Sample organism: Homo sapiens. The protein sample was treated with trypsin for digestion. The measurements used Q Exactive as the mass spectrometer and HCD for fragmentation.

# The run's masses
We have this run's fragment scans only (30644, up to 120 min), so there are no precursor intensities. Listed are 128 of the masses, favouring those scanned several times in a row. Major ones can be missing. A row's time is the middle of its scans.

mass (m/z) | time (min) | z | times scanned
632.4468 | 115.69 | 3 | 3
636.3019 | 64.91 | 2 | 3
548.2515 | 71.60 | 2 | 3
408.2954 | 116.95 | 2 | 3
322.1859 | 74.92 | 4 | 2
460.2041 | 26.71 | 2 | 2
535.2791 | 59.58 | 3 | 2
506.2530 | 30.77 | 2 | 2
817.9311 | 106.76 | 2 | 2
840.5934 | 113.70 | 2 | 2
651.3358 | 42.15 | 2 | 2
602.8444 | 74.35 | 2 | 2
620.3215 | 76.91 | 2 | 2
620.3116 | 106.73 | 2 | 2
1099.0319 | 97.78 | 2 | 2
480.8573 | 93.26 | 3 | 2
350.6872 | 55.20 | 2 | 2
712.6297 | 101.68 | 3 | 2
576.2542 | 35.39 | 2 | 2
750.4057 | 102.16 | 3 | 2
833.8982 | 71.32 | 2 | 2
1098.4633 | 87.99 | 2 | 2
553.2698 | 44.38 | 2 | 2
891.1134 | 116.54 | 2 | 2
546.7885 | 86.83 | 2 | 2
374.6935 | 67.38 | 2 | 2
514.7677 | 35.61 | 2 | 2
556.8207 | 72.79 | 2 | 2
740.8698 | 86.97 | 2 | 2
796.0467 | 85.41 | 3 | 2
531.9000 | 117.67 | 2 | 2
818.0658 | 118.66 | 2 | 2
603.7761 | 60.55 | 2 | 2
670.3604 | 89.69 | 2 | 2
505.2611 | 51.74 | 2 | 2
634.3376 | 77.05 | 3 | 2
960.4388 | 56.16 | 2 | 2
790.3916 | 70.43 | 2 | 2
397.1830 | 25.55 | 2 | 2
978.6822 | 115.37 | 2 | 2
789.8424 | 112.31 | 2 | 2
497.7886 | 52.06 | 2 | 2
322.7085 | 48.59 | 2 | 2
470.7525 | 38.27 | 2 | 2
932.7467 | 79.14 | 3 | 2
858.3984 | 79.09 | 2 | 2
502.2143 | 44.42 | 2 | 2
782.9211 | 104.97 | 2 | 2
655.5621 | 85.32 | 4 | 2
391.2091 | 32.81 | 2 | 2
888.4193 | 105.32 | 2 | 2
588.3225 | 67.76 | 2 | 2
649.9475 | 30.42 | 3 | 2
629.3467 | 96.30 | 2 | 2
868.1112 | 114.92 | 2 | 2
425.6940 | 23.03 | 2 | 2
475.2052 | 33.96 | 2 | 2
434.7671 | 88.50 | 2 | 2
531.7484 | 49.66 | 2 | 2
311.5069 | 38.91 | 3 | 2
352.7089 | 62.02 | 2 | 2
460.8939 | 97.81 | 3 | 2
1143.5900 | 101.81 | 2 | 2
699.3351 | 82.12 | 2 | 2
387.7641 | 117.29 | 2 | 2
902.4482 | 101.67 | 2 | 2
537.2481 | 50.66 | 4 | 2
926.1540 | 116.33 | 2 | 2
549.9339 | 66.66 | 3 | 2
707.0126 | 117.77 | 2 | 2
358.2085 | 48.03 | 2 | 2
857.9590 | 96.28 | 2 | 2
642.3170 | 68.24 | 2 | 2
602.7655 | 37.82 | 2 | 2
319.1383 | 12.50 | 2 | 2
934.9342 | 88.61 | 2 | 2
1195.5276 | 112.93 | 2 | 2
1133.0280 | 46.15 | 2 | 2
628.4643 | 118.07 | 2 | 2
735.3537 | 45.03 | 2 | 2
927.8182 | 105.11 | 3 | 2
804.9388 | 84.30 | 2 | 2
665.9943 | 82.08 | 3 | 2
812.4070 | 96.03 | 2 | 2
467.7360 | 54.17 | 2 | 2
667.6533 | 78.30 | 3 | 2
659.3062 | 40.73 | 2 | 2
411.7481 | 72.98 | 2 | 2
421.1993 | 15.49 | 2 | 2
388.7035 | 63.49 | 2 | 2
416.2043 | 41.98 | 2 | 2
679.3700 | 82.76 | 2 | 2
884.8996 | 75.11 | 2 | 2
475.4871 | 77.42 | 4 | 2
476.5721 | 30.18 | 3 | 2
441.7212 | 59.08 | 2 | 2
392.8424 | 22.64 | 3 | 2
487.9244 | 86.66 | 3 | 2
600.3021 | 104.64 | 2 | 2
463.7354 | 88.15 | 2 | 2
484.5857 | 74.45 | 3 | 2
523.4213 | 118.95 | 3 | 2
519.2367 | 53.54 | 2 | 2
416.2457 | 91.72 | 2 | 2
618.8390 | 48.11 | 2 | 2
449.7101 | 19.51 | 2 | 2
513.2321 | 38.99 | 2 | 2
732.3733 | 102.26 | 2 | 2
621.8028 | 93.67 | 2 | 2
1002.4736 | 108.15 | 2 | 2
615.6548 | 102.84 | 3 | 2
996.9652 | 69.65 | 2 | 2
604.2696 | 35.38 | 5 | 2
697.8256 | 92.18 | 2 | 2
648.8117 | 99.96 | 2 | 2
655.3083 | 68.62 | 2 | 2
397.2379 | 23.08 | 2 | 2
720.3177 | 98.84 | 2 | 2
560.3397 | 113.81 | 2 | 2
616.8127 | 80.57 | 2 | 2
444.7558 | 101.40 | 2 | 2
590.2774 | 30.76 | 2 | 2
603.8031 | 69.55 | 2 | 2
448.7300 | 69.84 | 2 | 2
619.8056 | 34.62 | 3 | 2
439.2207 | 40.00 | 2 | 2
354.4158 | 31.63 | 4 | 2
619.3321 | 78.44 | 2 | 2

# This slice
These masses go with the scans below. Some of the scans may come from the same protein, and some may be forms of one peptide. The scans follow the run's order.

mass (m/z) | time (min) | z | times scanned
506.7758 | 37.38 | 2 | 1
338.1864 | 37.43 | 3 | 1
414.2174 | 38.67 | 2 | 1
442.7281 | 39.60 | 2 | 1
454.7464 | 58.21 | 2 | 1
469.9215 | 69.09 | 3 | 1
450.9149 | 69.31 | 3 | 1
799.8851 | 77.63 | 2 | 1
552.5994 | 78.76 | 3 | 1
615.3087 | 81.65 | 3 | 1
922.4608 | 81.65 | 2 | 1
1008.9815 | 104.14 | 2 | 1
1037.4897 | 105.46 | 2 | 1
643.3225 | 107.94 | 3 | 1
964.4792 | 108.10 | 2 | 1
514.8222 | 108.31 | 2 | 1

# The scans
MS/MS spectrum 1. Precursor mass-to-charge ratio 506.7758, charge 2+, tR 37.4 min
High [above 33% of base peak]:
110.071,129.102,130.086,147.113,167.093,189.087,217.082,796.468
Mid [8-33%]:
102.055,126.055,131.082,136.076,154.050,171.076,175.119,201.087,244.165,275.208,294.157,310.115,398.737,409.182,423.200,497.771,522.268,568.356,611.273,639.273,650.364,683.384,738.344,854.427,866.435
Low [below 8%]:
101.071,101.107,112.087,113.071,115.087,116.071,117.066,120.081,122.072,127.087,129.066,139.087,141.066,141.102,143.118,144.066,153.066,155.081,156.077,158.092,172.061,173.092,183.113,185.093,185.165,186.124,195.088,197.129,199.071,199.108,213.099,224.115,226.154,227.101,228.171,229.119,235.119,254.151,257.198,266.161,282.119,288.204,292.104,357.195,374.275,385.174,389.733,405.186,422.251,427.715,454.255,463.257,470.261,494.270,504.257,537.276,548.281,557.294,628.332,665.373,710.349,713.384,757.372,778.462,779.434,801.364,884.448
Fragment ions:
- y1 +K, 147.11
- y2 +K, 275.21
- y3 +V, 374.28
- y4 +H(+57.02), 568.36
- y5 +D, 683.38
- y6 +I, 796.47
- y6^2, 398.74
- y7^2 +E, 463.26
- b2 +SE, 217.08
- b5 +IDH(+57.02), 639.27
- b6 +V, 738.34
- b7 +K, 866.44
- y1-H2O, 129.10
- y1-NH3, 130.09
- y2-H2O, 257.20
- y5-H2O, 665.37
- y6-H2O, 778.46
- y6-NH3, 779.43
- y6-H2O^2, 389.73
- y7-H2O^2, 454.26
- b2-H2O, 199.07
- a2, 189.09
- a6, 710.35
- parent-H2O^2, 497.77
- int(VK), 228.17
- int(ID), 229.12
- int(H(+57.02)V-CO), 266.16
- int(DH(+57.02)-CO), 282.12
- int(H(+57.02)V), 294.16
- int(DH(+57.02)), 310.12
- int(DH(+57.02)V), 409.18
- int(H(+57.02)VK), 422.25
- int(IDH(+57.02)), 423.20
- int(IDH(+57.02)V), 522.27
- int(DH(+57.02)VK), 537.28
- Imm-K, 101.11
- Imm-E, 102.06
- Imm-H, 110.07
Candidates:
#1 SEIDH(+57.02)VKK, strong
Protein: Keratin, type II cytoskeletal 6A (KRT6A, P02538) (or a close relative)

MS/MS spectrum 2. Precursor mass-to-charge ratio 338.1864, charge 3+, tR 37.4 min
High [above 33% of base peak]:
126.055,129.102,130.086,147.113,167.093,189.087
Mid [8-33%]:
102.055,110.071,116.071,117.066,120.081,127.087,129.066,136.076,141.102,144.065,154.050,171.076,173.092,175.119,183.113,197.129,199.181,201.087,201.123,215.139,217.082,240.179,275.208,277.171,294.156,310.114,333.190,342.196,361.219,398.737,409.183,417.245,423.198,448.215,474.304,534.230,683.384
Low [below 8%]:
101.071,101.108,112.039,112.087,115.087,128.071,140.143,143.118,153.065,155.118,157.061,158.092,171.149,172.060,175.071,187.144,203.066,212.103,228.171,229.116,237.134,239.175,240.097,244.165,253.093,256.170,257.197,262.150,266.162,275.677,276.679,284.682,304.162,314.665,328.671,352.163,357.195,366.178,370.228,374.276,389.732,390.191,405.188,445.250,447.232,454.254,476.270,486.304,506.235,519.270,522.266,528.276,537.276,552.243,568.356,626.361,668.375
The same neutral mass as scan 1, in a different charge state and at about the same time. Shared peaks include that scan's b2, y1, y2, y3, y4, y5 and y6^2.
Fragment ions:
- y1 +K, 147.11
- y2 +K, 275.21
- y3 +V, 374.28
- y4 +H(+57.02), 568.36
- y4^2, 284.68
- y5 +D, 683.38
- y5^2, 342.20
- y6^2 +I, 398.74
- y6^3, 266.16
- b2 +SE, 217.08
- y1-H2O, 129.10
- y1-NH3, 130.09
- y2-H2O, 257.20
- y5-H2O^2, 333.19
- y6-H2O^2, 389.73
- y7-H2O^2, 454.25
- a2, 189.09
- int(DH(+57.02)V), 409.18
- int(IDH(+57.02)), 423.20
- int(IDH(+57.02)V), 522.27
- int(DH(+57.02)VK), 537.28
- int(EIDH(+57.02)), 552.24
- Imm-K, 101.11
- Imm-E, 102.06
- Imm-H, 110.07
Candidates:
#1 SEIDH(+57.02)VKK, moderate
Protein: Keratin, type II cytoskeletal 6A (KRT6A, P02538) (or a close relative), if the peptide is right

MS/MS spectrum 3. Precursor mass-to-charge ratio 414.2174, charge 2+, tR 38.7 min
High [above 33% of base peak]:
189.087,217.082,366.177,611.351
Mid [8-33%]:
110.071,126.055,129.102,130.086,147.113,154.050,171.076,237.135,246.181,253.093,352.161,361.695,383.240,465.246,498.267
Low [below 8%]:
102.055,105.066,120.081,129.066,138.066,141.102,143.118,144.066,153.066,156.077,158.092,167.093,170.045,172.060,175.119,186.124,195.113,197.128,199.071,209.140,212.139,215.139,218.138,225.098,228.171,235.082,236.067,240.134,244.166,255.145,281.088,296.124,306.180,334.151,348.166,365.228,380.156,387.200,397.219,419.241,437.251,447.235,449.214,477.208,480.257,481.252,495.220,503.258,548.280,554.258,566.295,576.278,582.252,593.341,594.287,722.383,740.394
Compared with scan 1, this peptide measures about 185.12 Da lighter. The peaks in common include scan 1's b2 and y1. Moved by the same mass, divided by the ion's charge: scan 1's y4 to 383.24 (y3 here), y5 to 498.27 (y4 here), y6 to 611.35 (y5 here), y6^2 to 306.18 (y5^2 here).
Fragment ions:
- y1 +K, 147.11
- y2 +V, 246.18
- y3 +H, 383.24
- y4 +D, 498.27
- y5 +I, 611.35
- y5^2, 306.18
- y6 +E, 740.39
- b2 +SE, 217.08
- b5 +IDH, 582.25
- y1-H2O, 129.10
- y1-NH3, 130.09
- y2-H2O, 228.17
- y3-H2O, 365.23
- y4-H2O, 480.26
- y5-H2O, 593.34
- y6-H2O, 722.38
- y6-H2O^2, 361.70
- b2-H2O, 199.07
- a2, 189.09
- a5, 554.26
- int(HV-CO), 209.14
- int(DH-CO), 225.10
- int(HV), 237.14
- int(DH), 253.09
- int(DHV), 352.16
- int(IDH), 366.18
- int(IDHV), 465.25
- int(EIDH), 495.22
- Imm-E, 102.06
- Imm-H, 110.07
Candidates:
#1 SEIDHVK, very strong
Protein: Keratin, type II cytoskeletal 6A (KRT6A, P02538) (or a close relative)

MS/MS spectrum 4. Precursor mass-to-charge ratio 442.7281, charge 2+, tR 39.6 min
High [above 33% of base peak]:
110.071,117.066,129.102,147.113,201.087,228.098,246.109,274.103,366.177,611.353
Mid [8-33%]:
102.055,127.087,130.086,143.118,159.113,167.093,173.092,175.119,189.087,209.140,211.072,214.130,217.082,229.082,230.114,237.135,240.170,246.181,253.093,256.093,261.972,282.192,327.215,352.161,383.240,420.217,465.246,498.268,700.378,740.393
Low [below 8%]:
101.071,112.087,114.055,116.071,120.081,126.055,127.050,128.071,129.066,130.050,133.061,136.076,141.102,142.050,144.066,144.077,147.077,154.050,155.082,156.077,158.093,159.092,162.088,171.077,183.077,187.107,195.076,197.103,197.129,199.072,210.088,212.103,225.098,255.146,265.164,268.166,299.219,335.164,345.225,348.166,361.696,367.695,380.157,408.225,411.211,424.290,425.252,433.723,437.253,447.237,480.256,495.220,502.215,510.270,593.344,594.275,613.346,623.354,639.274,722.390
Compared with scan 3, the neutral mass is about 57.02 Da heavier. Recurring here: scan 3's y1, y2, y3, y4, y5 and y6. Shifted by that mass: scan 3's b2 to 274.10, b5 to 639.27.
Fragment ions:
- y1 +K, 147.11
- y2 +V, 246.18
- y3 +H, 383.24
- y4 +D, 498.27
- y5 +I, 611.35
- y6 +E, 740.39
- b2 +(+57.02)-SE, 274.10
- b4 +ID, 502.22
- b5 +H, 639.27
- y1-H2O, 129.10
- y1-NH3, 130.09
- y4-H2O, 480.26
- y5-H2O, 593.34
- y6-H2O, 722.39
- y6-H2O^2, 361.70
- b2-H2O, 256.09
- a1, 117.07
- a2, 246.11
- parent-H2O^2, 433.72
- int(HV-CO), 209.14
- int(DH-CO), 225.10
- int(HV), 237.14
- int(DH), 253.09
- int(DHV), 352.16
- int(IDH), 366.18
- int(IDHV), 465.25
- int(EIDH), 495.22
- Imm-E, 102.06
- Imm-H, 110.07
Candidates:
#1 (+57.02)-SEIDHVK, strong
Protein: Keratin, type II cytoskeletal 6A (KRT6A, P02538) (or a close relative)

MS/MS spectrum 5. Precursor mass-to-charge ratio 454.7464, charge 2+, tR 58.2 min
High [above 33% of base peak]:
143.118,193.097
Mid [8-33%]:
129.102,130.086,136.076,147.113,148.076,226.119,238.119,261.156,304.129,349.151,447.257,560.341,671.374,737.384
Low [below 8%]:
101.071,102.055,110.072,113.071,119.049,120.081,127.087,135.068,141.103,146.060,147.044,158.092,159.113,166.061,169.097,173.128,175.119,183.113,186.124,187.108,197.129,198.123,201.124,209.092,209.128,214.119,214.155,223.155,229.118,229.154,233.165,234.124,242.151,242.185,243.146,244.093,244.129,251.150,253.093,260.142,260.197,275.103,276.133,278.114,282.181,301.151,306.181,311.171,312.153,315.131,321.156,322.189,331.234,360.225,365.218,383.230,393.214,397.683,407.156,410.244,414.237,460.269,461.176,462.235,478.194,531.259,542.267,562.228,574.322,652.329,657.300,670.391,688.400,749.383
Fragment ions:
- y1 +K, 147.11
- y2 +N, 261.16
- y3 +V, 360.23
- y4 +S, 447.26
- y5 +I, 560.34
- y6 +Q, 688.40
- b2 +(+57.02)-YQ, 349.15
- b3 +I, 462.24
- y1-H2O, 129.10
- y1-NH3, 130.09
- y2-H2O, 243.15
- y2-NH3, 244.13
- y6-H2O, 670.39
- y6-NH3, 671.37
- b4-H2O, 531.26
- a1, 193.10
- a2, 321.16
- int(SV-CO), 159.11
- int(SV-H2O), 169.10
- int(IS-CO), 173.13
- int(IS-H2O), 183.11
- int(VN-CO), 186.12
- int(SV), 187.11
- int(IS), 201.12
- int(VN), 214.12
- int(QI-CO), 214.16
- int(QI), 242.15
- int(SVN), 301.15
- int(ISVN), 414.24
- Imm-Q, 101.07
- Imm-Y, 136.08
Candidates:
#1 (+57.02)-YQISVNK, strong
Protein: Fibrinogen beta chain (FGB, P02675)

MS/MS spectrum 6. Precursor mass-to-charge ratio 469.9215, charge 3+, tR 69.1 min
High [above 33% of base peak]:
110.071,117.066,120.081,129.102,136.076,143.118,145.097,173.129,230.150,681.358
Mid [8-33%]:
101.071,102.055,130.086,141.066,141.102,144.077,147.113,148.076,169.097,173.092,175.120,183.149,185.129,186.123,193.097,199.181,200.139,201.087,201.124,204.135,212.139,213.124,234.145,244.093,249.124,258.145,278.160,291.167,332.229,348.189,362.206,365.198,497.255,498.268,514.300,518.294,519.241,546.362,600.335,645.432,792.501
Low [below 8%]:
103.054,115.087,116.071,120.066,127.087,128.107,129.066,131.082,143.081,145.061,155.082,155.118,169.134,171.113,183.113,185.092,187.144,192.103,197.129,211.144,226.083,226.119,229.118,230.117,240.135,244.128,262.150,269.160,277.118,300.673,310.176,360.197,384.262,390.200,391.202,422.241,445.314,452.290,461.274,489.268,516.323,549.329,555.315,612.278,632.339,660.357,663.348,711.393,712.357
Fragment ions:
- y1 +K, 147.11
- y2 +K(+57.02), 332.23
- y3 +L, 445.31
- y4 +T, 546.36
- y5 +V, 645.43
- y6 +F, 792.50
- y7^2 +E, 461.27
- y8^2 +N, 518.29
- b2 +TA, 173.09
- b3 +A, 244.13
- y1-H2O, 129.10
- y1-NH3, 130.09
- b2-H2O, 155.08
- b3-H2O, 226.12
- a2, 145.10
- Imm-E, 102.06
- Imm-F, 120.08
Candidates:
#1 TAAENEFVTLK(+57.02)K, moderate
Protein: Keratin, type II cytoskeletal 6A (KRT6A, P02538) (or a close relative), if the peptide is right

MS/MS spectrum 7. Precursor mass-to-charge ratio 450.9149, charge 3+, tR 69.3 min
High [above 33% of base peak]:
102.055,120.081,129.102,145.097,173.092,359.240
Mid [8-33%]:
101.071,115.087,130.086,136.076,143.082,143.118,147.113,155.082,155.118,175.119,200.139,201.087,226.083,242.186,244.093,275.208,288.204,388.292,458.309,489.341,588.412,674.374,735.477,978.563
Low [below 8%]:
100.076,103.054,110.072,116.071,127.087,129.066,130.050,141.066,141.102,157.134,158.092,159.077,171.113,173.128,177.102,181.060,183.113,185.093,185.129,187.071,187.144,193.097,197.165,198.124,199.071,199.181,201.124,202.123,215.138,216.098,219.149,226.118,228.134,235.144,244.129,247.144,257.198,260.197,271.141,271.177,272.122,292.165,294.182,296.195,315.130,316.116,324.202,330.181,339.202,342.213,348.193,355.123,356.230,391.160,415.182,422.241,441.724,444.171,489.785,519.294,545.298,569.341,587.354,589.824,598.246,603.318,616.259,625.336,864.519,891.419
Fragment ions:
- y1 +K, 147.11
- y2 +K, 275.21
- y3 +L, 388.29
- y4 +T, 489.34
- y5 +V, 588.41
- y6 +F, 735.48
- y7 +E, 864.52
- y8 +N, 978.56
- y8^2, 489.79
- y10^2 +AE, 589.82
- b2 +TA, 173.09
- b3 +A, 244.13
- b6 +ENE, 616.26
- y1-H2O, 129.10
- y1-NH3, 130.09
- y2-H2O, 257.20
- y6-H2O^2, 359.24
- y9-H2O^2, 545.30
- b2-H2O, 155.08
- b3-H2O, 226.12
- b6-H2O, 598.25
- a2, 145.10
- int(AA-CO), 115.09
- int(AA), 143.08
- int(VT-CO), 173.13
- int(VT-H2O), 183.11
- int(TL-CO), 187.14
- int(AE), 201.09
- int(VT), 201.12
- int(TL), 215.14
- int(EN-CO), 216.10
- int(FV-CO), 219.15
- int(EN-H2O), 226.08
- int(LK), 242.19
- int(EN), 244.09
- int(FV), 247.14
- int(AAE), 272.12
- int(AEN), 315.13
- int(FVT-H2O), 330.18
- int(FVT), 348.19
- int(NEF), 391.16
- int(AENE), 444.17
- Imm-E, 102.06
- Imm-F, 120.08
Candidates:
#1 TAAENEFVTLKK, very strong
Protein: Keratin, type II cytoskeletal 6A (KRT6A, P02538) (or a close relative)

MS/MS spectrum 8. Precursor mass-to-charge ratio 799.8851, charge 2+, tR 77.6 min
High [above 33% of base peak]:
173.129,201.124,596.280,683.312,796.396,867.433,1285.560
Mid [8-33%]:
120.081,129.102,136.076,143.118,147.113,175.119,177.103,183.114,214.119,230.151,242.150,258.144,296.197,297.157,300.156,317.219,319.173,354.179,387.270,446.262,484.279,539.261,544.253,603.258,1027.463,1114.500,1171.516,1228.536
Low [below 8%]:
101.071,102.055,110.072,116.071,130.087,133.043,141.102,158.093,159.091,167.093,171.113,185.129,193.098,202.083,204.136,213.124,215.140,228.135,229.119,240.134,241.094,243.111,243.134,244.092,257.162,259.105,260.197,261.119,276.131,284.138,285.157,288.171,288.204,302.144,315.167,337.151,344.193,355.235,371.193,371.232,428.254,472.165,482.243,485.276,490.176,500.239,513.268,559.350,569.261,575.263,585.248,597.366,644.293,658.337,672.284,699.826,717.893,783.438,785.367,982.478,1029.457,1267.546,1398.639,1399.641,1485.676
Fragment ions:
- y1 +R, 175.12
- y3 +GS, 319.17
- y5 +GY, 539.26
- y6 +G, 596.28
- y7 +S, 683.31
- y8 +I, 796.40
- y9 +A, 867.43
- y10 +C(+57.02), 1027.46
- y11 +S, 1114.50
- y12 +G, 1171.52
- y13 +G, 1228.54
- y14 +G, 1285.56
- y15 +I, 1398.64
- y15^2, 699.83
- y16 +S, 1485.68
- b2 +IS, 201.12
- b4 +IG, 371.23
- b5 +G, 428.25
- b6 +G, 485.28
- y1-NH3, 158.09
- y3-NH3, 302.14
- y14-H2O, 1267.55
- b2-H2O, 183.11
- b3-H2O, 296.20
- b9-H2O, 785.37
- a2, 173.13
- int(IG-CO), 143.12
- int(IG), 171.11
- int(AI), 185.13
- int(GGS), 202.08
- int(IGG), 228.14
- int(SIG-H2O), 240.13
- int(SIG), 258.14
- int(GGGS), 259.11
- int(IGGG), 285.16
- int(SIGG), 315.17
- Imm-C(cam), 133.04
- Imm-Y, 136.08
- y15+i, 1399.64
Candidates:
#1 ISIGGGSC(+57.02)AISGGYGSR, very strong
Protein: Keratin, type II cytoskeletal 6A (KRT6A, P02538) (or a close relative)

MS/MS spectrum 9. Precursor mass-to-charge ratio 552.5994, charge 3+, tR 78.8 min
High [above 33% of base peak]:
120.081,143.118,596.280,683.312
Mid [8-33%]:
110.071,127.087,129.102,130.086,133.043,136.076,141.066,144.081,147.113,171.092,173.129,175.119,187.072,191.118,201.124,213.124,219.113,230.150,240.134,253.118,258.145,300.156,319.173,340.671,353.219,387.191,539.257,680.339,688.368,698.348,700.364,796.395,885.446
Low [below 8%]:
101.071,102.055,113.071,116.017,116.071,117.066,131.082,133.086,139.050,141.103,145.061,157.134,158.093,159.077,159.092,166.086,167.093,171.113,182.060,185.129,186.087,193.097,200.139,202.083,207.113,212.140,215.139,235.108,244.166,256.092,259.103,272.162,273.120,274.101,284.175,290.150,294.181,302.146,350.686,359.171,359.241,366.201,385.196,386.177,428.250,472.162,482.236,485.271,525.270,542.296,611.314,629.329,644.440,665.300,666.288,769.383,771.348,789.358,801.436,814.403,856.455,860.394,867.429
Compared with scan 8, this peptide measures about 57.02 Da heavier. Shared peaks include that scan's y1, y3, y5, y6, y7, y8 and y9. Shifted by that mass: scan 8's b2 to 258.15, b4 to 428.25, b5 to 485.27, b6 to 542.30.
Fragment ions:
- y1 +R, 175.12
- y3 +GS, 319.17
- y4 +Y, 482.24
- y5 +G, 539.26
- y6 +G, 596.28
- y7 +S, 683.31
- y8 +I, 796.40
- y9 +A, 867.43
- b1 +(+57.02)-I, 171.11
- b2 +S, 258.15
- b4 +IG, 428.25
- b5 +G, 485.27
- b6 +G, 542.30
- b7 +S, 629.33
- b8 +C(+57.02), 789.36
- b9 +A, 860.39
- y1-NH3, 158.09
- y3-NH3, 302.15
- y7-H2O, 665.30
- y7-NH3, 666.29
- b2-H2O, 240.13
- b3-H2O, 353.22
- b7-H2O, 611.31
- b8-H2O, 771.35
- a1, 143.12
- a2, 230.15
- int(GS-CO), 117.07
- int(GS), 145.06
- int(AI-CO), 157.13
- int(SI-CO), 173.13
- int(AI), 185.13
- int(SI), 201.12
- int(GGS), 202.08
- int(GGGS), 259.10
- int(AIS), 272.16
- Imm-C(cam), 133.04
- Imm-Y, 136.08
Candidates:
#1 (+57.02)-ISIGGGSC(+57.02)AISGGYGSR, strong
Protein: Keratin, type II cytoskeletal 6A (KRT6A, P02538) (or a close relative)

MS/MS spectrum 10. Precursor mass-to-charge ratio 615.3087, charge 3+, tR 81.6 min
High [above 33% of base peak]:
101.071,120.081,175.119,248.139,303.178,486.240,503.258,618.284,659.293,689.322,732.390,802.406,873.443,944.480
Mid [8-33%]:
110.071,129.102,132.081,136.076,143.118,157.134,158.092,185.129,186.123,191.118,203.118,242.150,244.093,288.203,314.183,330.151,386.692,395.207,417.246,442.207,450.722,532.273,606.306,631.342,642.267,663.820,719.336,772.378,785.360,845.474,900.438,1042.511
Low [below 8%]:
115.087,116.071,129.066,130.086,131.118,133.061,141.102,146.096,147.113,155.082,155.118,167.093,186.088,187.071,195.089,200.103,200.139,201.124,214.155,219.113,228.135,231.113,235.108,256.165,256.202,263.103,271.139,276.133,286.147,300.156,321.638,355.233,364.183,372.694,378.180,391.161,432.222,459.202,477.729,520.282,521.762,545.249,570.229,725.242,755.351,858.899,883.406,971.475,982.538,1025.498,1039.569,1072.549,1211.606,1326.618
Fragment ions:
- y1 +R, 175.12
- y2 +Q, 303.18
- y3 +E, 432.22
- y4 +A, 503.26
- y5 +D, 618.28
- y6 +A, 689.32
- y7 +I, 802.41
- y8 +A, 873.44
- y9 +A, 944.48
- y10 +Q, 1072.55
- b1 +(+57.02)-K, 186.12
- b2 +Q, 314.18
- b4 +C(+57.02)A, 545.25
- b5 +N, 659.29
- b5^2, 330.15
- b6 +L, 772.38
- b6^2, 386.69
- b7 +Q, 900.44
- b7^2, 450.72
- b8 +A, 971.48
- b8^2, 486.24
- b9 +A, 1042.51
- b9^2, 521.76
- y1-NH3, 158.09
- y2-NH3, 286.15
- b5-NH3, 642.27
- b5-NH3^2, 321.64
- b6-NH3, 755.35
- b6-NH3^2, 378.18
- b7-NH3, 883.41
- b7-NH3^2, 442.21
- b8-NH3^2, 477.73
- int(AI-CO), 157.13
- int(AI), 185.13
- int(AN), 186.09
- int(AD), 187.07
- int(QA), 200.10
- int(NL-CO), 200.14
- int(LQ-CO), 214.16
- int(NL), 228.14
- int(LQ), 242.15
- int(AAI), 256.17
- int(QAA), 271.14
- int(IAD), 300.16
- int(C(+57.02)ANL), 459.20
- Imm-Q, 101.07
Candidates:
#1 (+57.02)-KQC(+57.02)ANLQAAIADAEQR, moderate
Protein: Keratin, type II cytoskeletal 6A (KRT6A, P02538) (or a close relative), if the peptide is right

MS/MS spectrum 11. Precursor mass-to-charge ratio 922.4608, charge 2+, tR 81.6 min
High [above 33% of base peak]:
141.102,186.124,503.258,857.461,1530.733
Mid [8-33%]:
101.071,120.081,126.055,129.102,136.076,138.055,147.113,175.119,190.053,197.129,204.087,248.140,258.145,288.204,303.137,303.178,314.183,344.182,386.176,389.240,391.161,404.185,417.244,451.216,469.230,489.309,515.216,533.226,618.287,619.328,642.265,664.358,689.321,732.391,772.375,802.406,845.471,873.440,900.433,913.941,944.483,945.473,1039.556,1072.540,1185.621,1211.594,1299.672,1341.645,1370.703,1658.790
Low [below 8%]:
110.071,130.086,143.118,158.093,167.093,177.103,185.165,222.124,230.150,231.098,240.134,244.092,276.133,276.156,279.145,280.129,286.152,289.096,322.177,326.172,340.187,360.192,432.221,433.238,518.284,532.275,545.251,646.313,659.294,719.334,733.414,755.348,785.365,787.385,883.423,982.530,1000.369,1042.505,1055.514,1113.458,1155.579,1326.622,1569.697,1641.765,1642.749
Fragment ions:
- y1 +R, 175.12
- y2 +Q, 303.18
- y3 +E, 432.22
- y4 +A, 503.26
- y5 +D, 618.29
- y6 +A, 689.32
- y7 +I, 802.41
- y8 +A, 873.44
- y9 +A, 944.48
- y10 +Q, 1072.54
- y11 +L, 1185.62
- y12 +N, 1299.67
- y13 +A, 1370.70
- y14 +C(+57.02), 1530.73
- y15 +Q, 1658.79
- b1 +(+57.02)-K, 186.12
- b2 +Q, 314.18
- b4 +C(+57.02)A, 545.25
- b5 +N, 659.29
- b6 +L, 772.38
- b7 +Q, 900.43
- b9 +AA, 1042.51
- b12 +IAD, 1341.65
- y1-NH3, 158.09
- y2-NH3, 286.15
- y10-NH3, 1055.51
- y15-NH3, 1641.77
- b5-NH3, 642.27
- b6-NH3, 755.35
- parent-NH3^2, 913.94
- Imm-Q, 101.07
Candidates:
#1 (+57.02)-KQC(+57.02)ANLQAAIADAEQR, strong
Protein: Keratin, type II cytoskeletal 6A (KRT6A, P02538) (or a close relative)

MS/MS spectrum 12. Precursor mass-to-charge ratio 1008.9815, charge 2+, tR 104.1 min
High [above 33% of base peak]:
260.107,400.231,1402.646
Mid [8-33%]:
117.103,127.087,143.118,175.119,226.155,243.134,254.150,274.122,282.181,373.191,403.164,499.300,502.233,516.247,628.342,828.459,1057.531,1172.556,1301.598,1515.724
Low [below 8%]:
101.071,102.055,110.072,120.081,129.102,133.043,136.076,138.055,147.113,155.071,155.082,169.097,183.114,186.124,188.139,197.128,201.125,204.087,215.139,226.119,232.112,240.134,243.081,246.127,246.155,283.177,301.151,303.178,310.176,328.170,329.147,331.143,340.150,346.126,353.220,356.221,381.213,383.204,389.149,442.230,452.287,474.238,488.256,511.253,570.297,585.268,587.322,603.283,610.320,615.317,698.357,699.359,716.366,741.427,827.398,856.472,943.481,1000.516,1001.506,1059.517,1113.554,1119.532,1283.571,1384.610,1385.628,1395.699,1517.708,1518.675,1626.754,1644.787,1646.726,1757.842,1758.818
Fragment ions:
- y1 +R, 175.12
- y2 +A, 246.16
- y3 +G, 303.18
- y4 +P, 400.23
- y5 +V, 499.30
- y6 +E, 628.34
- y7 +I, 741.43
- y8 +S, 828.46
- y9 +D, 943.48
- y10 +G, 1000.52
- y11 +G, 1057.53
- y12 +D, 1172.56
- y13 +E, 1301.60
- y14 +T, 1402.65
- y15 +I, 1515.72
- y17 +LE, 1757.84
- b2 +VC(+57.02), 260.11
- b3 +L, 373.19
- b4 +E, 502.23
- b5 +I, 615.32
- b6 +T, 716.37
- b14, 1518.68
- y4-NH3, 383.20
- y14-NH3, 1385.63
- y16-H2O, 1626.75
- b6-H2O, 698.36
- b7-H2O, 827.40
- a2, 232.11
- a4, 474.24
- a5, 587.32
- int(PG-CO), 127.09
- int(PG), 155.08
- int(SI-H2O), 183.11
- int(VP), 197.13
- int(SI), 201.13
- int(IT), 215.14
- int(PGA), 226.12
- int(LE), 243.13
- int(C(+57.02)L-CO), 246.13
- int(VPG), 254.15
- int(C(+57.02)L), 274.12
- int(TED), 346.13
- int(LEI), 356.22
- int(C(+57.02)LE), 403.16
- int(C(+57.02)LEI), 516.25
- Imm-E, 102.06
- Imm-C(cam), 133.04
Candidates:
#1 VC(+57.02)LEITEDGGDSIEVPGAR, very strong
Protein: Serpin B5 (SERPINB5, P36952)

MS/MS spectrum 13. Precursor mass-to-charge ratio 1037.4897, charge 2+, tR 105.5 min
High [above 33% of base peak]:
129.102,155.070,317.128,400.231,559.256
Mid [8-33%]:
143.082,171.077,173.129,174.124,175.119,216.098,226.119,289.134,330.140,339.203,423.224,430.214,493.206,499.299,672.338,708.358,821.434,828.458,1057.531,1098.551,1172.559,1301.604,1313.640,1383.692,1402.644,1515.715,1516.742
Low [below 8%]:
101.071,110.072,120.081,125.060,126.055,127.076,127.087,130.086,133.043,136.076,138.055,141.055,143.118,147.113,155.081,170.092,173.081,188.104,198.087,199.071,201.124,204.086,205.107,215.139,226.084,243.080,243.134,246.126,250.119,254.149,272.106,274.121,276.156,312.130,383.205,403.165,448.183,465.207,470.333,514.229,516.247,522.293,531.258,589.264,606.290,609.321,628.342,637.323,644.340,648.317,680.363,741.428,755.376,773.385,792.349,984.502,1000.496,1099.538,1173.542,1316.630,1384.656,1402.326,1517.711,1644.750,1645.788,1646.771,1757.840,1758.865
Relative to scan 12, the neutral mass is about 57.02 Da heavier. Shared peaks include that scan's y8, y10, y11, y12, y13, y14, y15 and y17. Moved by the same mass: scan 12's b2 to 317.13, b3 to 430.21, b4 to 559.26, b5 to 672.34, b6 to 773.39.
Fragment ions:
- y1 +R, 175.12
- y4 +PGA, 400.23
- y5 +V, 499.30
- y6 +E, 628.34
- y7 +I, 741.43
- y8 +S, 828.46
- y10 +GD, 1000.50
- y11 +G, 1057.53
- y12 +D, 1172.56
- y13 +E, 1301.60
- y14 +T, 1402.64
- y15 +I, 1515.72
- y16 +E, 1644.75
- y17 +L, 1757.84
- b2 +(+57.02)-VC(+57.02), 317.13
- b3 +L, 430.21
- b4 +E, 559.26
- b5 +I, 672.34
- b6 +T, 773.39
- y4-NH3, 383.21
- y14-H2O, 1384.66
- b6-H2O, 755.38
- a1, 129.10
- a2, 289.13
- a4, 531.26
- a5, 644.34
- int(PG-CO), 127.09
- int(PG), 155.08
- int(SI-CO), 173.13
- int(SI), 201.12
- int(IT), 215.14
- int(PGA), 226.12
- int(LE), 243.13
- int(C(+57.02)L-CO), 246.13
- int(VPG), 254.15
- int(C(+57.02)L), 274.12
- int(C(+57.02)LE), 403.17
- int(C(+57.02)LEI), 516.25
- Imm-C(cam), 133.04
Candidates:
#1 (+57.02)-VC(+57.02)LEITEDGGDSIEVPGAR, strong
Protein: Serpin B5 (SERPINB5, P36952)

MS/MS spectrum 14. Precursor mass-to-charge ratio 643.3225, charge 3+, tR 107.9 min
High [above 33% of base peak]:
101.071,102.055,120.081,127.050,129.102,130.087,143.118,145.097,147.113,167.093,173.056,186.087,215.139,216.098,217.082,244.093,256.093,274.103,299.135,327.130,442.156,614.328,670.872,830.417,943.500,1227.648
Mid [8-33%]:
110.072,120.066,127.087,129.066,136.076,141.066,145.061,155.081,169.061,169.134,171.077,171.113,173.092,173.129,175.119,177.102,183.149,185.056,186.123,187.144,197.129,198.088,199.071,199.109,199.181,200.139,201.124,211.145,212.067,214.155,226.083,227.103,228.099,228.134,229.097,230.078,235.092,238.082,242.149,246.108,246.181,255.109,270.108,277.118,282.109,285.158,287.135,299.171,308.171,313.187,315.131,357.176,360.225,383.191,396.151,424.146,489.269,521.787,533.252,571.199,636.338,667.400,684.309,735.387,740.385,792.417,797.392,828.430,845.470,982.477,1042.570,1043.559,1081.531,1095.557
Fragment ions:
- y1 +K, 147.11
- y2 +V, 246.18
- y3 +N, 360.23
- y4 +E, 489.27
- y5 +F, 636.34
- y6 +H(+57.02), 830.42
- y7 +L, 943.50
- y8 +V, 1042.57
- y8^2, 521.79
- y10 +GQ, 1227.65
- y10^2, 614.33
- y11^2 +I, 670.87
- y12^2 +E, 735.39
- y13^2 +N, 792.42
- b2 +GD, 173.06
- b3 +T, 274.10
- y1-H2O, 129.10
- y1-NH3, 130.09
- b3-H2O, 256.09
- b4-H2O, 327.13
- b5-NH3, 442.16
- b6-NH3, 571.20
- a2, 145.06
- a3, 246.11
- int(GQV), 285.16
- int(TAN), 287.14
- int(IGQ), 299.17
- int(ANE), 315.13
- int(NEI), 357.18
- Imm-Q, 101.07
- Imm-E, 102.06
- Imm-H, 110.07
- Imm-F, 120.08
Candidates:
#1 GDTANEIGQVLH(+57.02)FENVK, strong
Protein: Serpin B5 (SERPINB5, P36952)

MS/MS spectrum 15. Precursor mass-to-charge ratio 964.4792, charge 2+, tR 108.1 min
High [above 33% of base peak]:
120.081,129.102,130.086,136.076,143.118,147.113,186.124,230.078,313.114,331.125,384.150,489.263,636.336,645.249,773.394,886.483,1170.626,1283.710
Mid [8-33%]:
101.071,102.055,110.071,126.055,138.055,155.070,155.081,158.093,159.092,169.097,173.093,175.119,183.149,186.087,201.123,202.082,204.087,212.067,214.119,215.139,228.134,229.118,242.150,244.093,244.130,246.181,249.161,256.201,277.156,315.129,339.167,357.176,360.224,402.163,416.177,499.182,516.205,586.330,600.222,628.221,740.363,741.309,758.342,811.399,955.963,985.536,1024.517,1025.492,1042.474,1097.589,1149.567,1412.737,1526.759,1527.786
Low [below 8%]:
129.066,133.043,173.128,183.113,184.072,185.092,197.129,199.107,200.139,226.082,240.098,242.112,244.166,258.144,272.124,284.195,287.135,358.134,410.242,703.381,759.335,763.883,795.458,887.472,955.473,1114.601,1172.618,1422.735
The same neutral mass as scan 14, in a different charge state and at about the same time. A modification may sit on another residue here, which would move the fragments between the two sites. Recurring here: scan 14's y1, y2, y3, y4 and y5.
Fragment ions:
- y1 +K, 147.11
- y2 +V, 246.18
- y3 +N, 360.22
- y4 +E, 489.26
- y5 +F, 636.34
- y6 +H, 773.39
- y7 +L, 886.48
- y8 +V, 985.54
- y10 +GQ, 1170.63
- y11 +I, 1283.71
- y12 +E, 1412.74
- b2 +(+57.02)-GD, 230.08
- b3 +T, 331.13
- b4 +A, 402.16
- b5 +N, 516.21
- b6 +E, 645.25
- b10, 1042.47
- y1-H2O, 129.10
- y1-NH3, 130.09
- b2-H2O, 212.07
- b3-H2O, 313.11
- b4-H2O, 384.15
- b5-NH3, 499.18
- b6-NH3, 628.22
- b7-NH3, 741.31
- a2, 202.08
- parent-H2O^2, 955.47
- parent-NH3^2, 955.96
- int(TA-H2O), 155.08
- int(AN-CO), 158.09
- int(TA), 173.09
- int(AN), 186.09
- int(NV-CO), 186.12
- int(QV-CO), 200.14
- int(NV), 214.12
- int(NE-H2O), 226.08
- int(QV), 228.13
- int(NE), 244.09
- int(TAN), 287.14
- int(ANE), 315.13
- int(NEI-H2O), 339.17
- int(NEI), 357.18
- int(TANE), 416.18
- Imm-Q, 101.07
- Imm-E, 102.06
- Imm-H, 110.07
- Imm-F, 120.08
Candidates:
#1 (+57.02)-GDTANEIGQVLHFENVK, moderate
Protein: Serpin B5 (SERPINB5, P36952), if the peptide is right

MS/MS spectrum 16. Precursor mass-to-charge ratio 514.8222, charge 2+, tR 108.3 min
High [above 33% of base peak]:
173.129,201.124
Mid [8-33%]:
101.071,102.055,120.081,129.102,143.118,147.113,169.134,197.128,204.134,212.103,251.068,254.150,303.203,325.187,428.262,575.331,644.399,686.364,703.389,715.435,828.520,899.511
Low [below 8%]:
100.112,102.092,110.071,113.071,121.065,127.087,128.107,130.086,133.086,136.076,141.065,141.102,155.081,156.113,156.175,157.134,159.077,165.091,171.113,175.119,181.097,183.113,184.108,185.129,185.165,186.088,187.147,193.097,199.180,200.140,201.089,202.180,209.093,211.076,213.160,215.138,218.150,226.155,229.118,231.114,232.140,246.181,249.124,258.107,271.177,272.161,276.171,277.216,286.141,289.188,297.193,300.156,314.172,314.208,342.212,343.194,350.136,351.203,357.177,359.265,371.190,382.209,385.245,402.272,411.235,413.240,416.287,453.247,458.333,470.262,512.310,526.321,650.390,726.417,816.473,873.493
Fragment ions:
- y1 +K, 147.11
- y2 +V, 246.18
- y3 +L, 359.27
- y4 +V, 458.33
- y5 +E(+57.02), 644.40
- y6 +A, 715.44
- y7 +I, 828.52
- b2 +SL, 201.12
- b3 +I, 314.21
- b4 +A, 385.25
- y1-H2O, 129.10
- y1-NH3, 130.09
- b2-H2O, 183.11
- a2, 173.13
- int(AE(+57.02)V), 357.18
- int(IAE(+57.02)), 371.19
- int(IAE(+57.02)V), 470.26
Candidates:
#1 SLIAE(+57.02)VLVK, strong
Protein: Secretoglobin family 1D member 2 (SCGB1D2, O95969)

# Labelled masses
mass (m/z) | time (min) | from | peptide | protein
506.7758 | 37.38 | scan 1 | SEIDH(+57.02)VKK | KRT6A (or a close relative)
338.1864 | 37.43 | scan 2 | SEIDH(+57.02)VKK (uncertain) | KRT6A (or a close relative), if the peptide is right
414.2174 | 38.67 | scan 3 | SEIDHVK | KRT6A (or a close relative)
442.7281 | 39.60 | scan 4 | (+57.02)-SEIDHVK | KRT6A (or a close relative)
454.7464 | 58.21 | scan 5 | (+57.02)-YQISVNK | FGB
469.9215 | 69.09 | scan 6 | TAAENEFVTLK(+57.02)K (uncertain) | KRT6A (or a close relative), if the peptide is right
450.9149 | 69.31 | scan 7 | TAAENEFVTLKK | KRT6A (or a close relative)
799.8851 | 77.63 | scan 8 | ISIGGGSC(+57.02)AISGGYGSR | KRT6A (or a close relative)
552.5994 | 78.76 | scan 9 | (+57.02)-ISIGGGSC(+57.02)AISGGYGSR | KRT6A (or a close relative)
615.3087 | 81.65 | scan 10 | (+57.02)-KQC(+57.02)ANLQAAIADAEQR (uncertain) | KRT6A (or a close relative), if the peptide is right
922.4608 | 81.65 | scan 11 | (+57.02)-KQC(+57.02)ANLQAAIADAEQR | KRT6A (or a close relative)
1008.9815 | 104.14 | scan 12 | VC(+57.02)LEITEDGGDSIEVPGAR | SERPINB5
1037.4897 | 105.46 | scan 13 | (+57.02)-VC(+57.02)LEITEDGGDSIEVPGAR | SERPINB5
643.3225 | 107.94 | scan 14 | GDTANEIGQVLH(+57.02)FENVK | SERPINB5
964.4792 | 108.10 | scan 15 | (+57.02)-GDTANEIGQVLHFENVK (uncertain) | SERPINB5, if the peptide is right
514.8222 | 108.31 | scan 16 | SLIAE(+57.02)VLVK | SCGB1D2

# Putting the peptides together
- Scans 1, 3, 4, 7, 8, 9 and 11: 5 peptides of Keratin, type II cytoskeletal 6A (KRT6A, P02538). These scans cover residues 70-86, 261-272 and 393-415 of its 564 residues. Each could also come from a close relative. Scans 2, 6 and 10 may belong here too.
- Scans 12, 13 and 14: 2 peptides of Serpin B5 (SERPINB5, P36952). These scans cover residues 48-64 and 322-340 of its 375 residues. Scan 15 may belong here too.